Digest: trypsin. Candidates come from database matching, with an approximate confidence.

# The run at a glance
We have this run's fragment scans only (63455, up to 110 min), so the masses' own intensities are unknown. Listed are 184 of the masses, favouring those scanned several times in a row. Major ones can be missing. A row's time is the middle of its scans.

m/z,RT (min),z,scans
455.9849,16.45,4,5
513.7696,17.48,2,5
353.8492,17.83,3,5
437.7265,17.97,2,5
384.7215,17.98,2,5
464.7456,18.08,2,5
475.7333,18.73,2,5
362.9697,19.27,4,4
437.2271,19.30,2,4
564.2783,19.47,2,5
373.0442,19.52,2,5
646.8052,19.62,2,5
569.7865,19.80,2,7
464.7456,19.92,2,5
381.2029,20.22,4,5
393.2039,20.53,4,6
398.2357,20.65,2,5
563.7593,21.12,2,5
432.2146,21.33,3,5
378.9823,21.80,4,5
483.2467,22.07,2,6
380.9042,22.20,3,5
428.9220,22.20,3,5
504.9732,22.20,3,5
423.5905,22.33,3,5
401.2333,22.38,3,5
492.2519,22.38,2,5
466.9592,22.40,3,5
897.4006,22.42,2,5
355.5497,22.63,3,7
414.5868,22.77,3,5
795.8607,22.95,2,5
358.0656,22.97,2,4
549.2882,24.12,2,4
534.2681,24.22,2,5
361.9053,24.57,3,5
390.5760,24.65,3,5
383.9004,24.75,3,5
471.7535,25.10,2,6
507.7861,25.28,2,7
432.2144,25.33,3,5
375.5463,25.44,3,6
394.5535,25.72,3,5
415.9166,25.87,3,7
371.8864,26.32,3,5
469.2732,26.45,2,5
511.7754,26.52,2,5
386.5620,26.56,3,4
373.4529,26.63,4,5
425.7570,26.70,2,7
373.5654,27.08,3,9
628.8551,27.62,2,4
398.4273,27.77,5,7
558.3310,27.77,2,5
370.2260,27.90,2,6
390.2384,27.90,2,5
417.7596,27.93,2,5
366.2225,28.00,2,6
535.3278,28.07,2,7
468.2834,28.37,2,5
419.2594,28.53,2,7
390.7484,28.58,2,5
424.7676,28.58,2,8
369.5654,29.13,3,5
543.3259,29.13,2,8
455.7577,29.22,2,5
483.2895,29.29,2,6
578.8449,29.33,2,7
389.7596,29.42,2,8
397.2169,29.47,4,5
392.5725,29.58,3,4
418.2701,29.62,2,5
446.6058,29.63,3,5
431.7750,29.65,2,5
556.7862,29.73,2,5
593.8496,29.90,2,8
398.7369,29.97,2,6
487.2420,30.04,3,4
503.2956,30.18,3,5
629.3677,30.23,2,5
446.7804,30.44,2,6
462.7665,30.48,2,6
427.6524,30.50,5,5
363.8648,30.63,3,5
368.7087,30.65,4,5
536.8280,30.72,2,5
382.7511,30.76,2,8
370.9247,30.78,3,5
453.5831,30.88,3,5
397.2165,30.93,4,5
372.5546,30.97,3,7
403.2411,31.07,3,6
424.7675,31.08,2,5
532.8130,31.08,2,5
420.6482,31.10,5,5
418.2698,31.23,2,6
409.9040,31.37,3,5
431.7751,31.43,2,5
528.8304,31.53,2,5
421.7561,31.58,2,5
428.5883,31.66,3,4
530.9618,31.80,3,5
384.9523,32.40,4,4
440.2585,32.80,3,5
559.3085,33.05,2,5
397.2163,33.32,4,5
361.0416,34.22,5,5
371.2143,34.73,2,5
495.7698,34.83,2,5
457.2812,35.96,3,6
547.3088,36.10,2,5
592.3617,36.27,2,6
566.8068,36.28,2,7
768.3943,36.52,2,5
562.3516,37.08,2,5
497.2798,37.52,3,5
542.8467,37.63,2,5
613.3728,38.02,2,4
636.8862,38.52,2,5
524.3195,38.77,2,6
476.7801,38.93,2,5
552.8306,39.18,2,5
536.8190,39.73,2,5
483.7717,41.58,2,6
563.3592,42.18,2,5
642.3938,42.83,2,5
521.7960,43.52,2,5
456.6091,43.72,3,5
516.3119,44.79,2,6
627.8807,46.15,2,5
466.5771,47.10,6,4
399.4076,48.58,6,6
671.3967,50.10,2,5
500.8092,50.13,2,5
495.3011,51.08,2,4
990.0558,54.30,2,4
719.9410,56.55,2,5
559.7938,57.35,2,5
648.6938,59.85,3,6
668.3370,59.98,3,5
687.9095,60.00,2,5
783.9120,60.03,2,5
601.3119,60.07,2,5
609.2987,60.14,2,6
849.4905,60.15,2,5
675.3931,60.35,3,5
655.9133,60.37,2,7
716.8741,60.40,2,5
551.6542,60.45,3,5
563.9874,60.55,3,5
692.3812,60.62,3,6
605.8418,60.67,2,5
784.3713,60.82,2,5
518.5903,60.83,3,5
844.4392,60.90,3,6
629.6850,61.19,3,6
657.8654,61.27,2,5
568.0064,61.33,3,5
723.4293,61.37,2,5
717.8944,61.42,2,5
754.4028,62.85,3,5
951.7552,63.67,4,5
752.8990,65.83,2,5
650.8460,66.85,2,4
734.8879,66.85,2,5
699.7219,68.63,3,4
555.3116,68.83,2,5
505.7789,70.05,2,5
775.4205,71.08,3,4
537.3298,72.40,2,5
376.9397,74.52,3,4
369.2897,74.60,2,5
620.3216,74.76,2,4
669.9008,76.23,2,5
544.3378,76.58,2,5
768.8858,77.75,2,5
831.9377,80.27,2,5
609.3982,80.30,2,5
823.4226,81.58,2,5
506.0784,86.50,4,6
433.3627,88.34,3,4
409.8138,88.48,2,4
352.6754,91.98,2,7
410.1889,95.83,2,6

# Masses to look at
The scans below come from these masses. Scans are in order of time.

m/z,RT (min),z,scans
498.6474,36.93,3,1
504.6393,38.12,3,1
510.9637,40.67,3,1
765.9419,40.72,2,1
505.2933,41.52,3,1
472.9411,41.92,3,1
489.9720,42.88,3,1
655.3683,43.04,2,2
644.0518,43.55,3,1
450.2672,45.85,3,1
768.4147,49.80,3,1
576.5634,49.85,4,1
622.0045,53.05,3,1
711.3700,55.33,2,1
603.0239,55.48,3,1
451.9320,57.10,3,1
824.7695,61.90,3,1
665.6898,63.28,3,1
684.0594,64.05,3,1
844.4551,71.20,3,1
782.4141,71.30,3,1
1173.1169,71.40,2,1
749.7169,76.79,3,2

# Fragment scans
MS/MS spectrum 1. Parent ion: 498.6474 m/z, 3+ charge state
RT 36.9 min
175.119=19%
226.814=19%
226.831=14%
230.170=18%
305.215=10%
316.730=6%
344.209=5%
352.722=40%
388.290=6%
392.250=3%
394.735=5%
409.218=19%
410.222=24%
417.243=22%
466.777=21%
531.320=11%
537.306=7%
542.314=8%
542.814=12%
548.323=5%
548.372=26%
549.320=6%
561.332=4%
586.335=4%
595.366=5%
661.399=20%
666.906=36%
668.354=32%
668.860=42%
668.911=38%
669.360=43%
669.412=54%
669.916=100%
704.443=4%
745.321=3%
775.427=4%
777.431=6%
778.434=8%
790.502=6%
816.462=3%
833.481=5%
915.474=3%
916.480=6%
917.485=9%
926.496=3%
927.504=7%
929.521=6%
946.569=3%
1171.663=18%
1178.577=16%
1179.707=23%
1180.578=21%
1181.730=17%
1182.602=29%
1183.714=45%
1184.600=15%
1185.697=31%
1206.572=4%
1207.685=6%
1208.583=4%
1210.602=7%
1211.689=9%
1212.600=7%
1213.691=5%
Hits:
1) RK(tmtpro)DELPK(tmtpro) (prob. 80%)
2) something else (prob. 20%)
Peak identities: y6²⁺ (669.412) | b3²⁺ (352.722) | y2 (548.372) | b4²⁺ (417.243) | cleaved tag (305.215) | y4 (790.502) | b3-NH3²⁺ (344.209) | b4 (833.481) | b3 (704.443) | b5 (946.569) | b4-NH3 (816.462)

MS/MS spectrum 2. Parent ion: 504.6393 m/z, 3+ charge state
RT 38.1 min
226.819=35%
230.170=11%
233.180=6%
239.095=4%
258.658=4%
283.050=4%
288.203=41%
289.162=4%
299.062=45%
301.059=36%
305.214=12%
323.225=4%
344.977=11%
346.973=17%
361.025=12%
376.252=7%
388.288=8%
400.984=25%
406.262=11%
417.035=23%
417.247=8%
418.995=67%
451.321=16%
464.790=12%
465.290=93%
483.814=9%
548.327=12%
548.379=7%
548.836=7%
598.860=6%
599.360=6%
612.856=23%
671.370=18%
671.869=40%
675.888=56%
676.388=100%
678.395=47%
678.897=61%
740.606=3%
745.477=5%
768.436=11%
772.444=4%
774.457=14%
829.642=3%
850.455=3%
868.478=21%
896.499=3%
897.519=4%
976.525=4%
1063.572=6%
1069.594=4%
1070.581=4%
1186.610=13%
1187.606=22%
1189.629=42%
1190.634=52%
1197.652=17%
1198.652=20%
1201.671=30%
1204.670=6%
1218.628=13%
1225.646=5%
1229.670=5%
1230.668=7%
Hits:
1) (tmtpro)-AGTK(tmtpro)EELR (prob. 90%)
Peak identities: y2 (288.203) | b6²⁺ (612.856) | cleaved tag (305.214) | b4²⁺ (483.814) | y3 (417.247) | b1 (376.252)

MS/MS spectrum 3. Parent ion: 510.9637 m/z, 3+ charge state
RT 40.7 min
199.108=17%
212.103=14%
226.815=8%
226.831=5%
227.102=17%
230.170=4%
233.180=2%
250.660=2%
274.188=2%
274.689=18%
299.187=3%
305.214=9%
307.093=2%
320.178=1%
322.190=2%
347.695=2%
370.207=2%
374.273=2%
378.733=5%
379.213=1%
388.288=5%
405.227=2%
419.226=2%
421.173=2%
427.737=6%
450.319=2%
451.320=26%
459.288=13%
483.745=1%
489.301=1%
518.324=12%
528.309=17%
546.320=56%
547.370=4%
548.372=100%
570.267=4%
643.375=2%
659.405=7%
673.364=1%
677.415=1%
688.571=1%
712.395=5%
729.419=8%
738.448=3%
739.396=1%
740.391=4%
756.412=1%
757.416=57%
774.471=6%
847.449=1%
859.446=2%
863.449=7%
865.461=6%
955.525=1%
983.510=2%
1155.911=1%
Hits:
1) (tmtpro)-PGSPNPEPK(tmtpro) (prob. 99%)
Peak identities: y2 (548.372) | b5 (757.416) | b3 (546.320) | y1 (451.320) | y2²⁺ (274.689) | b3-H2O (528.309) | internal-PE (227.102) | internal-PE-CO (199.108) | internal-PN (212.103) | b2 (459.288) | a3 (518.324) | cleaved tag (305.214) | a5 (729.419) | y3-H2O (659.405) | y4 (774.471) | y4-H2O²⁺ (378.733) | b5-NH3 (740.391) | b4 (643.375) | b7 (983.510) | a1 (374.273) | y3 (677.415)

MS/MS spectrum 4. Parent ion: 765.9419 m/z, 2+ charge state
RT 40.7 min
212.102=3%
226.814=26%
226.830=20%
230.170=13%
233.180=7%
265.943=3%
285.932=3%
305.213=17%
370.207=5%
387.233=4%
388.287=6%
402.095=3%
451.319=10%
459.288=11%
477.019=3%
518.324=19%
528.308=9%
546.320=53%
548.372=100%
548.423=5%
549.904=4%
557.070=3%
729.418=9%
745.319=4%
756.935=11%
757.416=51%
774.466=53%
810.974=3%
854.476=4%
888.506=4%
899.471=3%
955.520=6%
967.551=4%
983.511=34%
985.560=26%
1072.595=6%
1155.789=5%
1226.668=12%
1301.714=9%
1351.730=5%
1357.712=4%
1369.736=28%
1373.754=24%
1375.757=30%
Same neutral mass as scan 3, in a different charge state and at about the same time. Recurring here: scan 3's b2, b3, b5, b7, y1, y2 and y4.
Hits:
1) (tmtpro)-PGSPNPEPK(tmtpro) (prob. 99%)
Peak identities: y2 (548.372) | b3 (546.320) | y4 (774.466) | b5 (757.416) | b7 (983.511) | y6 (985.560) | a3 (518.324) | cleaved tag (305.213) | precursor-H2O²⁺ (756.935) | b2 (459.288) | y1 (451.319) | b3-H2O (528.308) | a5 (729.418) | y7 (1072.595) | a7 (955.520) | y5 (888.506) | y6-H2O (967.551) | internal-PN (212.102)

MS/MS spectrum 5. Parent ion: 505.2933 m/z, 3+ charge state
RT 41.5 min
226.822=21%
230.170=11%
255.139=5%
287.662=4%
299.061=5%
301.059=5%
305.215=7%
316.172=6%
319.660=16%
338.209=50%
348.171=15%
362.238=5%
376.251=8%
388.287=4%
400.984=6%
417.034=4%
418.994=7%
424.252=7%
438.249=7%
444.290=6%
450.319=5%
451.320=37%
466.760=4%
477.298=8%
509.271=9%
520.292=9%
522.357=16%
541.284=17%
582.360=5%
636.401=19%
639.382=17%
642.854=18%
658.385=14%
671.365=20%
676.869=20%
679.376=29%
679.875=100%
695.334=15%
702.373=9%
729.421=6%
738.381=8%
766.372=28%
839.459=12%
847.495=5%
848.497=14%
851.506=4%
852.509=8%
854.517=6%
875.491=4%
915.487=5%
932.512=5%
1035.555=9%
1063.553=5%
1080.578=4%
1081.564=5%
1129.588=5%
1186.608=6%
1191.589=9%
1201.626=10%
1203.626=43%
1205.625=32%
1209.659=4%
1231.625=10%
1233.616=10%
Hits:
1) (tmtpro)-RVDAEGMK(tmtpro) (prob. 95%)
Peak identities: b3²⁺ (338.209) | y1 (451.320) | y3 (639.382) | b3-NH3 (658.385) | y5 (839.459) | y7-H2O (1035.555) | b5²⁺ (438.249) | cleaved tag (305.215) | b4-NH3 (729.421) | a5 (847.495) | b7 (1063.553) | b6 (932.512) | y2 (582.360) | b6-NH3 (915.487) | b6²⁺ (466.760) | b5 (875.491)

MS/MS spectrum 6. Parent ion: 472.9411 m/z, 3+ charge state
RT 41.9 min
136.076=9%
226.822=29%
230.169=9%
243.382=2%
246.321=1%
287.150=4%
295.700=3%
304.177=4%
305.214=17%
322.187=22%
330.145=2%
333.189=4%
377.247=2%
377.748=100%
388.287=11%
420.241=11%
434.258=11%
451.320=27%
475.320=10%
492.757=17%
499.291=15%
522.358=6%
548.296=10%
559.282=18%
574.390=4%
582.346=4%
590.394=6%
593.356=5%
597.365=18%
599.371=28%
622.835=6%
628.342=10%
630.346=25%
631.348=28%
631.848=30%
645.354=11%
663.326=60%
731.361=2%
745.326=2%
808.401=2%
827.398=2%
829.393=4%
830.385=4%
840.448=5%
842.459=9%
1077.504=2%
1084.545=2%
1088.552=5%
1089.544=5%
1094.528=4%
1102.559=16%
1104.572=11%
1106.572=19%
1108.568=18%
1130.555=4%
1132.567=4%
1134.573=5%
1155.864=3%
Hits:
1) (tmtpro)-DGADFRK(tmtpro) (prob. 75%)
2) something else (prob. 25%)
Peak identities: y3²⁺ (377.748) | b4 (663.326) | y1 (451.320) | cleaved tag (305.214) | y6²⁺ (499.291) | b1 (420.241) | b3 (548.296) | y2-NH3 (590.394) | y2-NH3²⁺ (295.700)

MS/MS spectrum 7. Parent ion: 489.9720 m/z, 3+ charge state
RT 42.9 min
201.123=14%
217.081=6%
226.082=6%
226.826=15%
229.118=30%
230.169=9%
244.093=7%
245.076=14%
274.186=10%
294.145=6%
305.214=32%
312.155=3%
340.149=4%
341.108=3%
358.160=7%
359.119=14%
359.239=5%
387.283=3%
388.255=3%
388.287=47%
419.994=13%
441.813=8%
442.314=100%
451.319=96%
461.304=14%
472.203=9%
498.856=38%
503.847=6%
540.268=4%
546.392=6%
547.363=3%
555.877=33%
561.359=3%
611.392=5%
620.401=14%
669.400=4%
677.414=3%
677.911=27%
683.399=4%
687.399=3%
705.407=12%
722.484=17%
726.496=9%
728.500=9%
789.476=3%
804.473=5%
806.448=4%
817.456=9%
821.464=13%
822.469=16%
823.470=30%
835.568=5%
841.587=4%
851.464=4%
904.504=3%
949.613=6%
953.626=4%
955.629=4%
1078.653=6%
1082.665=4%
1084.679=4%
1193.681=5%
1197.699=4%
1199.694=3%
Hits:
1) LDENLK(tmtpro)K(tmtpro) (prob. 99%)
Peak identities: y2²⁺ (442.314) | y1 (451.319) | y3²⁺ (498.856) | y4²⁺ (555.877) | cleaved tag (305.214) | b2 (229.118) | y6²⁺ (677.911) | internal-DE (245.076) | internal-DEN (359.119) | y5²⁺ (620.401) | a2 (201.123) | b4 (472.203) | b3 (358.160) | internal-EN (244.093) | internal-LK(tmtpro) (546.392) | internal-DE-CO (217.081) | internal-EN-H2O (226.082) | y5-H2O²⁺ (611.392) | b3-H2O (340.149) | y6-NH3²⁺ (669.400) | y4-NH3²⁺ (547.363) | internal-ENLK(tmtpro) (789.476) | internal-DEN-H2O (341.108)

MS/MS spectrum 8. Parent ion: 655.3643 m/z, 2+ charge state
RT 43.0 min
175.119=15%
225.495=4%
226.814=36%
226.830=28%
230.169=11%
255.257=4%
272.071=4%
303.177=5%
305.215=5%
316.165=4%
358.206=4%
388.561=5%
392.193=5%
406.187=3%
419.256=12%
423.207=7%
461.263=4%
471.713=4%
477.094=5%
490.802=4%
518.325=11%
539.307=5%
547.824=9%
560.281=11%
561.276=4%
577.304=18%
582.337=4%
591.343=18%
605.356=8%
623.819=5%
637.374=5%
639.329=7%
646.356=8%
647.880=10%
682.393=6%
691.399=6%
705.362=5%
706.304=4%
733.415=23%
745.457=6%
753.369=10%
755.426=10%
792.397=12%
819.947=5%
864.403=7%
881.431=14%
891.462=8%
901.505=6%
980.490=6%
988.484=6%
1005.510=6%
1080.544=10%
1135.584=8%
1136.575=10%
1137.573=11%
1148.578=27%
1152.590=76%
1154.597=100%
Hits:
1) (tmtpro)-NVSQPAFSR (prob. 99%)
Peak identities: b4 (733.415) | y5 (577.304) | y1 (175.119) | y7 (792.397) | b1 (419.256) | b2 (518.325) | y5-NH3 (560.281) | precursor-H2O²⁺ (646.356) | y8 (891.462) | b3 (605.356) | b6 (901.505) | cleaved tag (305.215) | y6 (705.362) | y3-NH3 (392.193) | internal-PAF (316.165)

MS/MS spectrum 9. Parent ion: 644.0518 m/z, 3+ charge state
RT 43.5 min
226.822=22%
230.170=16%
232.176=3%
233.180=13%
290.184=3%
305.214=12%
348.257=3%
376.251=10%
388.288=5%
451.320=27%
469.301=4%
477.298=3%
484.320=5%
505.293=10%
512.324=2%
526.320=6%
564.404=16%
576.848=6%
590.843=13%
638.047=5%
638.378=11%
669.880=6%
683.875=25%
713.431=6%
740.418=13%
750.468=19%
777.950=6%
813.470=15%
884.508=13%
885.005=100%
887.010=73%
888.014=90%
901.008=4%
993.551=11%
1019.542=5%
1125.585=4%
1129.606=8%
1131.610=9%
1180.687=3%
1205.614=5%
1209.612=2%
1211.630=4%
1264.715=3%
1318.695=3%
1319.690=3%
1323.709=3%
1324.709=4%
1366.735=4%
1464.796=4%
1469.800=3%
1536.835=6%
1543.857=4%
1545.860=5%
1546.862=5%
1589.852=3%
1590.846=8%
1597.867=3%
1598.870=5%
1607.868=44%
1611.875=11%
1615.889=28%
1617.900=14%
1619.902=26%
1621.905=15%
Hits:
1) (tmtpro)-AEK(tmtpro)NEGEIK(tmtpro) (prob. 99%)
Peak identities: y1 (451.320) | b7²⁺ (683.875) | y4 (750.468) | y2 (564.404) | b8²⁺ (740.418) | b5²⁺ (590.843) | cleaved tag (305.214) | precursor-NH3³⁺ (638.378) | y6 (993.551) | b2 (505.293) | b1 (376.251) | y8²⁺ (777.950) | b4²⁺ (526.320) | y7²⁺ (713.431) | precursor-H2O³⁺ (638.047) | b7 (1366.735) | b3²⁺ (469.301) | a1 (348.257) | a2 (477.298) | b5 (1180.687)

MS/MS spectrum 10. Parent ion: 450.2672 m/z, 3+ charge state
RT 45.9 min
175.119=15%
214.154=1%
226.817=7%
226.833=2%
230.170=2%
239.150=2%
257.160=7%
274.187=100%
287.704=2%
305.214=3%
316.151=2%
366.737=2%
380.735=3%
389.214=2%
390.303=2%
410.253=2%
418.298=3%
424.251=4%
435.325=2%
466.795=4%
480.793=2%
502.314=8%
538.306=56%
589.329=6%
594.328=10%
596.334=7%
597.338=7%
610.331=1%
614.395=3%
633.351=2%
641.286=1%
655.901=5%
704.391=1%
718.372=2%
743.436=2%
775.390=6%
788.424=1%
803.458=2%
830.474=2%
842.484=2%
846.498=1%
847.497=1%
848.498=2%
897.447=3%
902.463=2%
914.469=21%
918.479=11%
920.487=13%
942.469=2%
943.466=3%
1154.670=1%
Hits:
1) (tmtpro)-LRGESLDVR (prob. 99%)
Peak identities: y2 (274.187) | b7²⁺ (538.306) | y8-NH3 (914.469) | y1 (175.119) | y2-NH3 (257.160) | y7 (775.390) | y5 (589.329) | b5²⁺ (424.251) | b1 (418.298) | cleaved tag (305.214) | b3-NH3 (614.395) | b4²⁺ (380.735) | b4-NH3 (743.436) | b2²⁺ (287.704) | b6²⁺ (480.793) | a1 (390.303) | b5-NH3 (830.474) | y3 (389.214) | y6 (718.372) | internal-SLD (316.151) | b5 (847.497)

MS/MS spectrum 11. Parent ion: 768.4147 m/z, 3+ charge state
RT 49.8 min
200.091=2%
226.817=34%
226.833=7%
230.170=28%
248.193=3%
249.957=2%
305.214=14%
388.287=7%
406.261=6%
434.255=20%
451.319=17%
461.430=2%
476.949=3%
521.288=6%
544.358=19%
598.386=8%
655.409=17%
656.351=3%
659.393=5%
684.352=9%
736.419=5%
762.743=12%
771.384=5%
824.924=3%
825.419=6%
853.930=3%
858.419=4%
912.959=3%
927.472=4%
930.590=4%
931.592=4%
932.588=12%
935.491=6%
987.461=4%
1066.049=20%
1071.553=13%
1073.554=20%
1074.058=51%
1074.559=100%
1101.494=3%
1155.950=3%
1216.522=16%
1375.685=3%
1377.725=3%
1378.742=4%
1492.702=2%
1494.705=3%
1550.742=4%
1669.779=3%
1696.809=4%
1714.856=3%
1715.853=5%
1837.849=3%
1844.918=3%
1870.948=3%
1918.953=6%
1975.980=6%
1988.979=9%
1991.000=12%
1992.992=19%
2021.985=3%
Hits:
1) (tmtpro)-ESYSSENDK(tmtpro)GFK(tmtpro) (prob. 99%)
Peak identities: b1 (434.255) | y4²⁺ (544.358) | y3 (655.409) | y1 (451.319) | b8 (1216.522) | cleaved tag (305.214) | precursor-NH3³⁺ (762.743) | b3 (684.352) | y2 (598.386) | y11²⁺ (935.491) | b2 (521.288) | a1 (406.261) | b4 (771.384) | b6 (987.461) | b5 (858.419) | b7 (1101.494) | a3 (656.351) | b9²⁺ (824.924)

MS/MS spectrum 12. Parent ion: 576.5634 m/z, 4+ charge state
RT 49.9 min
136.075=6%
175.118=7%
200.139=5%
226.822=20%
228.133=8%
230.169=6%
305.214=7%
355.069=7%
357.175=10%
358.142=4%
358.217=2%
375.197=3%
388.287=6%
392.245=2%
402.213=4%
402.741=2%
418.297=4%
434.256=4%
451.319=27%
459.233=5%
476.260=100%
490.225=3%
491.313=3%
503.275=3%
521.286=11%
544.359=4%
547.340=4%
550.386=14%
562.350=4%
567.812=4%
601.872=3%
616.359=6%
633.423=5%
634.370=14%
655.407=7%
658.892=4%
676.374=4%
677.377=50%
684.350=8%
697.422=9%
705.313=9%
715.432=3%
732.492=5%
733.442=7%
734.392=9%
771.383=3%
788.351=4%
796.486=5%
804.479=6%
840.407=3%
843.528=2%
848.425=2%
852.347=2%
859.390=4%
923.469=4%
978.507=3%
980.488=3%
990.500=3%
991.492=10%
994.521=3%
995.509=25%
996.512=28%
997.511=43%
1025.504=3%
Same neutral mass as scan 11, in a different charge state and at about the same time. Recurring here: scan 11's b1, b2, b3, b4, y1, y3 and y4²⁺.
Hits:
1) (tmtpro)-ESYSSENDK(tmtpro)GFK(tmtpro) (prob. 90%)
Peak identities: y1 (451.319) | b2 (521.286) | b3 (684.350) | cleaved tag (305.214) | y3 (655.407) | imm. Y (136.075) | y6²⁺ (658.892) | b1 (434.256) | y4²⁺ (544.359) | b4 (771.383) | b2-H2O (503.275) | b5-H2O (840.407) | y5²⁺ (601.872)
Further peaks fit a co-eluting peptide: (tmtpro)-LESVAAM(ox)SQDEAR [z=3] - y1 (175.118) | y3 (375.197) | y4 (490.225) | b2 (547.340) | b3 (634.370) | y6 (705.313) | b4 (733.442) | b5 (804.479) | y7 (852.347)

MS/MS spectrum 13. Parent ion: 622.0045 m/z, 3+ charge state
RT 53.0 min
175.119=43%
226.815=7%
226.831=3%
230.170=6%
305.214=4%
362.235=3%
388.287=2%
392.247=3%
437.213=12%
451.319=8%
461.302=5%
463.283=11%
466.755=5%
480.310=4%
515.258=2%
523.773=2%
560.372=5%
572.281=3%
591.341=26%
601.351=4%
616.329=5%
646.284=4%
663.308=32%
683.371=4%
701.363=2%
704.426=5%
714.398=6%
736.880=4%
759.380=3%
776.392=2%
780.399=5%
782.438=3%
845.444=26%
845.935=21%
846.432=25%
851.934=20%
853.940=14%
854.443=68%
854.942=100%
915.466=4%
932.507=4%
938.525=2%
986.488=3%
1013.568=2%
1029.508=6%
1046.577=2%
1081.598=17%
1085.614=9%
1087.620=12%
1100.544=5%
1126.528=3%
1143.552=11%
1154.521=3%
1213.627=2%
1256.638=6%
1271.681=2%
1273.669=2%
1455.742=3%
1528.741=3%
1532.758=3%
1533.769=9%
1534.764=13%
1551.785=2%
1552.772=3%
Hits:
1) (tmtpro)-SAQINNIRPEFDR (prob. 99%)
Peak identities: y1 (175.119) | y5 (663.308) | b12²⁺ (845.444) | b3 (591.341) | y3 (437.213) | b2 (463.283) | y9-NH3 (1143.552) | b10²⁺ (714.398) | y8-NH3 (1029.508) | y10-NH3 (1256.638) | precursor-NH3³⁺ (616.329) | y7²⁺ (466.755) | b4 (704.426) | y7-NH3 (915.466) | b8²⁺ (601.351) | y12²⁺ (736.880) | y5-NH3 (646.284) | cleaved tag (305.214) | b6 (932.507) | b1 (392.247) | y9-NH3²⁺ (572.281) | y12-NH3 (1455.742) | y10 (1273.669) | y11²⁺ (701.363) | y8-NH3²⁺ (515.258) | y8²⁺ (523.773)

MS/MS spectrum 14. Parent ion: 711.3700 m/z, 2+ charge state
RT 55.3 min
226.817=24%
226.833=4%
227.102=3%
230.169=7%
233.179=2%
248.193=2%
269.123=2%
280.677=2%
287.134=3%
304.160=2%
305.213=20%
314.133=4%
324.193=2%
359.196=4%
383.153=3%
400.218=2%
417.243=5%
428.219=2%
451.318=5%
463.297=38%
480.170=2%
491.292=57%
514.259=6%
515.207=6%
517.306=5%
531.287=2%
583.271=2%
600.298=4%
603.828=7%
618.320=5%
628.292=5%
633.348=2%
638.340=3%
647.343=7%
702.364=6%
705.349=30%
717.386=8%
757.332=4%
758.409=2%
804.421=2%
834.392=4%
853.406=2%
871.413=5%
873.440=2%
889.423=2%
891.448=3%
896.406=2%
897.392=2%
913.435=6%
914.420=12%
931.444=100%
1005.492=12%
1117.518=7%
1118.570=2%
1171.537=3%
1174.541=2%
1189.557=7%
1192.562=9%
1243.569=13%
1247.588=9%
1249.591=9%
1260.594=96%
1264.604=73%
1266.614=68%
Hits:
1) (tmtpro)-WPESSNLER (prob. 99%)
Peak identities: y8 (931.444) | b1 (491.292) | a1 (463.297) | y6 (705.349) | cleaved tag (305.213) | y8-NH3 (914.420) | b6 (1005.492) | b3 (717.386) | y8-H2O (913.435) | y4-NH3 (514.259) | precursor-H2O²⁺ (702.364) | internal-PESSN (515.207) | internal-PESSNL (628.292) | y5 (618.320) | y3 (417.243) | y7 (834.392) | internal-PES (314.133) | b5 (891.448) | y2-NH3 (287.134) | internal-PE (227.102) | y3-NH3 (400.218) | y2 (304.160) | y4 (531.287) | b5-H2O (873.440) | b4 (804.421) | b7 (1118.570)

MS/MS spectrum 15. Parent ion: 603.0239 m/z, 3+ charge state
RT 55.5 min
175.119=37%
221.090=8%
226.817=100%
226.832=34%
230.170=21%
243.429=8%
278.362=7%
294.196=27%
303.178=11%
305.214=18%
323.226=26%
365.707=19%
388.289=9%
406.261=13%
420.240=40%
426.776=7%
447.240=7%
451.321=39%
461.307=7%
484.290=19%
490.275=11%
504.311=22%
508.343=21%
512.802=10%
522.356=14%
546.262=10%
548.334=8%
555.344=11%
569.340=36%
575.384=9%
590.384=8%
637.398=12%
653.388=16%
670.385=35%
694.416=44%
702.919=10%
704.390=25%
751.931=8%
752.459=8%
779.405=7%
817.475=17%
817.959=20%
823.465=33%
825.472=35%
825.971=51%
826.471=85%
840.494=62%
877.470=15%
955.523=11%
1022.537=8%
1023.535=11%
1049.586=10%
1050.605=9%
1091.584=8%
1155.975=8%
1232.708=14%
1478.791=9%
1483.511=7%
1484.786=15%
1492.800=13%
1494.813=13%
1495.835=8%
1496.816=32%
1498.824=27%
Hits:
1) (tmtpro)-N(deam)K(tmtpro)DGIPAVVER (prob. 99%)
Peak identities: y8 (840.494) | y10²⁺ (694.416) | b1 (420.240) | y1 (175.119) | b5²⁺ (569.340) | y6 (670.385) | y8-NH3 (823.465) | b3²⁺ (484.290) | cleaved tag (305.214) | b7²⁺ (653.388) | y9 (955.523) | b4²⁺ (512.802) | b8²⁺ (702.919) | b9²⁺ (752.459) | b2²⁺ (426.776)

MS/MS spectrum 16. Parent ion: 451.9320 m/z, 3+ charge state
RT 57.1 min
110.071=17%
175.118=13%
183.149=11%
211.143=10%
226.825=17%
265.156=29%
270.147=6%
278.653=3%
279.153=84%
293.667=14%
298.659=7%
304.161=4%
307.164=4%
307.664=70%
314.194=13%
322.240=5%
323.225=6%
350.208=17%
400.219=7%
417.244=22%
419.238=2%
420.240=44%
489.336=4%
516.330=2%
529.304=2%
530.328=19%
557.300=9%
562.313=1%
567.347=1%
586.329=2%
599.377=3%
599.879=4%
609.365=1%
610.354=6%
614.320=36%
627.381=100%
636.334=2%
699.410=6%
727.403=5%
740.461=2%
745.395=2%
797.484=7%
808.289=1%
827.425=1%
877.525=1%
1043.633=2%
Hits:
1) (tmtpro)-DHGIPILER (prob. 99%)
Peak identities: y5 (627.381) | b2²⁺ (279.153) | b3²⁺ (307.664) | b1 (420.240) | b3 (614.320) | y3 (417.244) | y4 (530.328) | imm. H (110.071) | y5²⁺ (314.194) | y1 (175.118) | internal-IP-CO (183.149) | internal-IP (211.143) | b2 (557.300) | y3-NH3 (400.219) | y7 (797.484) | b3-H2O²⁺ (298.659) | y5-NH3 (610.354) | a4 (699.410) | b2-H2O²⁺ (270.147) | b4 (727.403) | y2 (304.161) | a3 (586.329) | y6 (740.461) | a2 (529.304) | y5-H2O (609.365)

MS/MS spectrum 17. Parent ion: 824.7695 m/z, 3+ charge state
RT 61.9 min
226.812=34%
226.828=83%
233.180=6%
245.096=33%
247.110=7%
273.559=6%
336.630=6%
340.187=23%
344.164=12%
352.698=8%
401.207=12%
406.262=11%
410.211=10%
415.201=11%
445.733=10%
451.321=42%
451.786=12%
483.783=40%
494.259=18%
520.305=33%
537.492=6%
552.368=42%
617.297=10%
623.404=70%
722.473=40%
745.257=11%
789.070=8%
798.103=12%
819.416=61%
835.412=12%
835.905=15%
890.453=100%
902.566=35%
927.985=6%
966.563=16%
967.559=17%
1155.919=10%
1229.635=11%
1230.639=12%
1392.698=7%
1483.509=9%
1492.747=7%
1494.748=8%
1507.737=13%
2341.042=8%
Hits:
1) (tmtpro)-TNPSDAPLEYNPM(ox)VATK(tmtpro) (prob. 99%)
Peak identities: b6 (890.453) | y3 (623.404) | b5 (819.416) | y1 (451.321) | y2 (552.368) | y4 (722.473) | y6²⁺ (483.783) | y6-CH4SO (902.566) | internal-PM(ox) (245.096) | b2 (520.305) | internal-PLE (340.187) | y6+i (967.559) | y6 (966.563) | b9+i (1230.639) | internal-PM(ox)V (344.164) | y6-CH4SO²⁺ (451.786) | b1 (406.262) | internal-PM(ox)VA (415.201) | b9 (1229.635) | internal-PLEYN (617.297) | b10 (1392.698) | internal-M(ox)V (247.110)

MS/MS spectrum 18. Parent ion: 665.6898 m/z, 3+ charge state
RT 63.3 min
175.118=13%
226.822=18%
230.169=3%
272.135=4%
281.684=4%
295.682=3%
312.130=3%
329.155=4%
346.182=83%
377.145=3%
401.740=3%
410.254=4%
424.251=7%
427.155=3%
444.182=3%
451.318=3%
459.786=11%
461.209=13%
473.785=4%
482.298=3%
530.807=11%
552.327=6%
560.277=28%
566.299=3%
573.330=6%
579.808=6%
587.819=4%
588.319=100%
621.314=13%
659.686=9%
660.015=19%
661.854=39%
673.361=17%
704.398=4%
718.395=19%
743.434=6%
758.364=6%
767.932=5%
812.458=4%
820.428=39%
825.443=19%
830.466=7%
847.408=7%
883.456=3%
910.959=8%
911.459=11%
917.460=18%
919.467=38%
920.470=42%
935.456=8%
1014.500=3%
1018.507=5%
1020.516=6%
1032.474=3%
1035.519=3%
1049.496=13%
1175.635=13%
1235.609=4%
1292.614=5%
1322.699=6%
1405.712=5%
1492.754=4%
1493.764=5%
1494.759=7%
Hits:
1) (tmtpro)-RELGSVNDFIVDGNR (prob. 99%)
Peak identities: b8²⁺ (588.319) | y3 (346.182) | b9²⁺ (661.854) | y7 (820.428) | y5 (560.277) | b10²⁺ (718.395) | precursor-NH3³⁺ (660.015) | b12²⁺ (825.443) | y6 (673.361) | y1 (175.118) | y4 (461.209) | y9 (1049.496) | b8 (1175.635) | b7²⁺ (530.807) | precursor-H2O³⁺ (659.686) | y8 (935.456) | b5-NH3 (830.466) | b5²⁺ (424.251) | b4-NH3 (743.434) | b9 (1322.699) | b8-NH3²⁺ (579.808) | b2-NH3 (573.330) | y12 (1292.614) | b11²⁺ (767.932) | y13 (1405.712) | y3-NH3 (329.155) | b6²⁺ (473.785) | y11 (1235.609) | y2-NH3 (272.135) | b2²⁺ (295.682) | internal-NDF (377.145) | y9-NH3 (1032.474) | y4-NH3 (444.182)

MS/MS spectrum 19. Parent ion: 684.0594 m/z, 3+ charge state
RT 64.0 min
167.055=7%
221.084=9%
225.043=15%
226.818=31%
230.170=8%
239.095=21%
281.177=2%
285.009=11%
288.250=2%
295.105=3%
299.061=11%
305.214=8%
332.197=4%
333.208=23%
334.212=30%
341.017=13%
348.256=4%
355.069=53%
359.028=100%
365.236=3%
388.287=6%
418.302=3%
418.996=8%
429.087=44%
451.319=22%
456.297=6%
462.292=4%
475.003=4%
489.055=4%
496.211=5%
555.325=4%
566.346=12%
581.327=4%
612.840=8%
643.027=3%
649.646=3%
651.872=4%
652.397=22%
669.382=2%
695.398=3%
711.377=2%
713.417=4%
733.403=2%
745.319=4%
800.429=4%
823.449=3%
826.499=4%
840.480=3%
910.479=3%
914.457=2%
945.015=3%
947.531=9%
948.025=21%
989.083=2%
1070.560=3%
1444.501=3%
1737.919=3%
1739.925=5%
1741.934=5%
Hits:
1) (tmtpro)-AK(tmtpro)DADDLFDK(tmtpro) (prob. 90%)
Peak identities: y1 (451.319) | y2 (566.346) | b6²⁺ (612.840) | cleaved tag (305.214) | a1 (348.256) | y3 (713.417) | y4 (826.499) | b9²⁺ (800.429) | b3²⁺ (462.292) | b5²⁺ (555.325) | y3-H2O (695.398) | b7²⁺ (669.382)

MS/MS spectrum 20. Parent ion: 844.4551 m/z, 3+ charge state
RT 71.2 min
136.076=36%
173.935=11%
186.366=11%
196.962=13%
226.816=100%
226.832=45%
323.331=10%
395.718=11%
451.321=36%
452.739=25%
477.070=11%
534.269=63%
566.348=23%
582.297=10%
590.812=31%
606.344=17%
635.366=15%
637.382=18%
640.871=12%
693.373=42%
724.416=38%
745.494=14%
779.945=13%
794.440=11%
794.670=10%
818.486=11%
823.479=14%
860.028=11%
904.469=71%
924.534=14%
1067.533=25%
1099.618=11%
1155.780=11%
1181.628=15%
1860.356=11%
Hits:
1) (tmtpro)-VSDSPNYLLANETVSADK(tmtpro) (prob. 99%)
Peak identities: b6 (904.469) | b4 (693.373) | y4 (724.416) | imm. Y (136.076) | y1 (451.321) | b7 (1067.533) | y2 (566.348) | y3 (637.382) | b3 (606.344) | y5 (823.479) | y6 (924.534)

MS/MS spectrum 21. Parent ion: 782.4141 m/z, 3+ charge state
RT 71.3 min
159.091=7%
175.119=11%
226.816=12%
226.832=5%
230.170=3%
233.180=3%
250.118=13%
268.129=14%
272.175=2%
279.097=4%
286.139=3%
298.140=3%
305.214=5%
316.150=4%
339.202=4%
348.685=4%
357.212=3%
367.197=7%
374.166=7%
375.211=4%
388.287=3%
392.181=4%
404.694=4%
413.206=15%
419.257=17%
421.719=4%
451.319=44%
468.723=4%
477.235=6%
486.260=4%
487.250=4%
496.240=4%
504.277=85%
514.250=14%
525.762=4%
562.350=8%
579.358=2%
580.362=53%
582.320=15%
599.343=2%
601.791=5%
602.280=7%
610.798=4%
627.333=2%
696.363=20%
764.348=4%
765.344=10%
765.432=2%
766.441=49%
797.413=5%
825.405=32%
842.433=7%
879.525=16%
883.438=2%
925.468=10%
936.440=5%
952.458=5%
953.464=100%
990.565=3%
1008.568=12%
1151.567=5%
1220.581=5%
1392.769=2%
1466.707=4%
Hits:
1) (tmtpro)-NYNEQPTSVELWEK(tmtpro) (prob. 99%)
Peak identities: b5 (953.464) | y2 (580.362) | y3 (766.441) | y1 (451.319) | b4 (825.405) | b3 (696.363) | b1 (419.257) | y4 (879.525) | b2 (582.320) | internal-PTS-H2O (268.129) | internal-PTSVE (514.250) | y5 (1008.568) | a5 (925.468) | y2-H2O (562.350) | imm. W (159.091) | cleaved tag (305.214) | b5-NH3 (936.440) | b8-H2O (1220.581) | a4 (797.413) | b7 (1151.567) | internal-SVE (316.150) | y3-NH3²⁺ (375.211) | b10 (1466.707) | internal-PTS (286.139) | internal-SVE-H2O (298.140) | y5-H2O (990.565) | internal-PTSVEL (627.333) | y9 (1392.769)

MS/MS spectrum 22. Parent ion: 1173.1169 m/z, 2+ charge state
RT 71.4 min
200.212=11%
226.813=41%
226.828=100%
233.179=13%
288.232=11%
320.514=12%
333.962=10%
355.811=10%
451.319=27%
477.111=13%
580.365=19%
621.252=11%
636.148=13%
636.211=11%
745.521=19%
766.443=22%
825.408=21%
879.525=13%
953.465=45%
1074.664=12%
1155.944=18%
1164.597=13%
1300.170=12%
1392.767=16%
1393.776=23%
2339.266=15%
Same neutral mass as scan 21, in a different charge state and at about the same time. The peaks in common include scan 21's b4, b5, y1, y2, y3, y4 and y9.
Hits:
1) (tmtpro)-NYNEQPTSVELWEK(tmtpro) (prob. 90%)
Peak identities: b5 (953.465) | y1 (451.319) | y9+i (1393.776) | y3 (766.443) | b4 (825.408) | y2 (580.365) | y9 (1392.767) | precursor-NH3²⁺ (1164.597) | y4 (879.525)

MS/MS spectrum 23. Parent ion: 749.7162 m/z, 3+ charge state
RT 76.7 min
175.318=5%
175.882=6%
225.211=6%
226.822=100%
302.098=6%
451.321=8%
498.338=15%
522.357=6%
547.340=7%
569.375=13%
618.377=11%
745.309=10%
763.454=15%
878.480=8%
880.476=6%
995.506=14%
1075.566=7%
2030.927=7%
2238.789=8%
Hits:
1) (tmtpro)-IEAFDDLNM(ox)DGHAPLLR (prob. 99%)
Peak identities: y7 (763.454) | y4 (498.338) | b6 (995.506) | y5 (569.375) | b3 (618.377) | y8 (878.480) | b2 (547.340) | y10-CH4SO (1075.566) | b5 (880.476)

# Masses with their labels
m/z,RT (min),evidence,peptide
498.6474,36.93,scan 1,RK(tmtpro)DELPK(tmtpro) (uncertain)
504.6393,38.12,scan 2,(tmtpro)-AGTK(tmtpro)EELR
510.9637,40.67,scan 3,(tmtpro)-PGSPNPEPK(tmtpro)
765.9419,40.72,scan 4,(tmtpro)-PGSPNPEPK(tmtpro)
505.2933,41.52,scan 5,(tmtpro)-RVDAEGMK(tmtpro)
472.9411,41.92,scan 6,(tmtpro)-DGADFRK(tmtpro) (uncertain)
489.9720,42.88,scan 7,LDENLK(tmtpro)K(tmtpro)
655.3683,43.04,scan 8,(tmtpro)-NVSQPAFSR
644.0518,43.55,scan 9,(tmtpro)-AEK(tmtpro)NEGEIK(tmtpro)
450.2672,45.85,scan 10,(tmtpro)-LRGESLDVR
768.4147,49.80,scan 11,(tmtpro)-ESYSSENDK(tmtpro)GFK(tmtpro)
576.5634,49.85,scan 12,(tmtpro)-ESYSSENDK(tmtpro)GFK(tmtpro)
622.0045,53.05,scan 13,(tmtpro)-SAQINNIRPEFDR
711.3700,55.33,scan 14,(tmtpro)-WPESSNLER
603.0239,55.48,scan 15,(tmtpro)-N(deam)K(tmtpro)DGIPAVVER
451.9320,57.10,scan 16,(tmtpro)-DHGIPILER
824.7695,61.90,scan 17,(tmtpro)-TNPSDAPLEYNPM(ox)VATK(tmtpro)
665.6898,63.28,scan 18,(tmtpro)-RELGSVNDFIVDGNR
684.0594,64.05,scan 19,(tmtpro)-AK(tmtpro)DADDLFDK(tmtpro)
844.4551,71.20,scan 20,(tmtpro)-VSDSPNYLLANETVSADK(tmtpro)
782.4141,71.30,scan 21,(tmtpro)-NYNEQPTSVELWEK(tmtpro)
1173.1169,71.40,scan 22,(tmtpro)-NYNEQPTSVELWEK(tmtpro)
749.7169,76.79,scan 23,(tmtpro)-IEAFDDLNM(ox)DGHAPLLR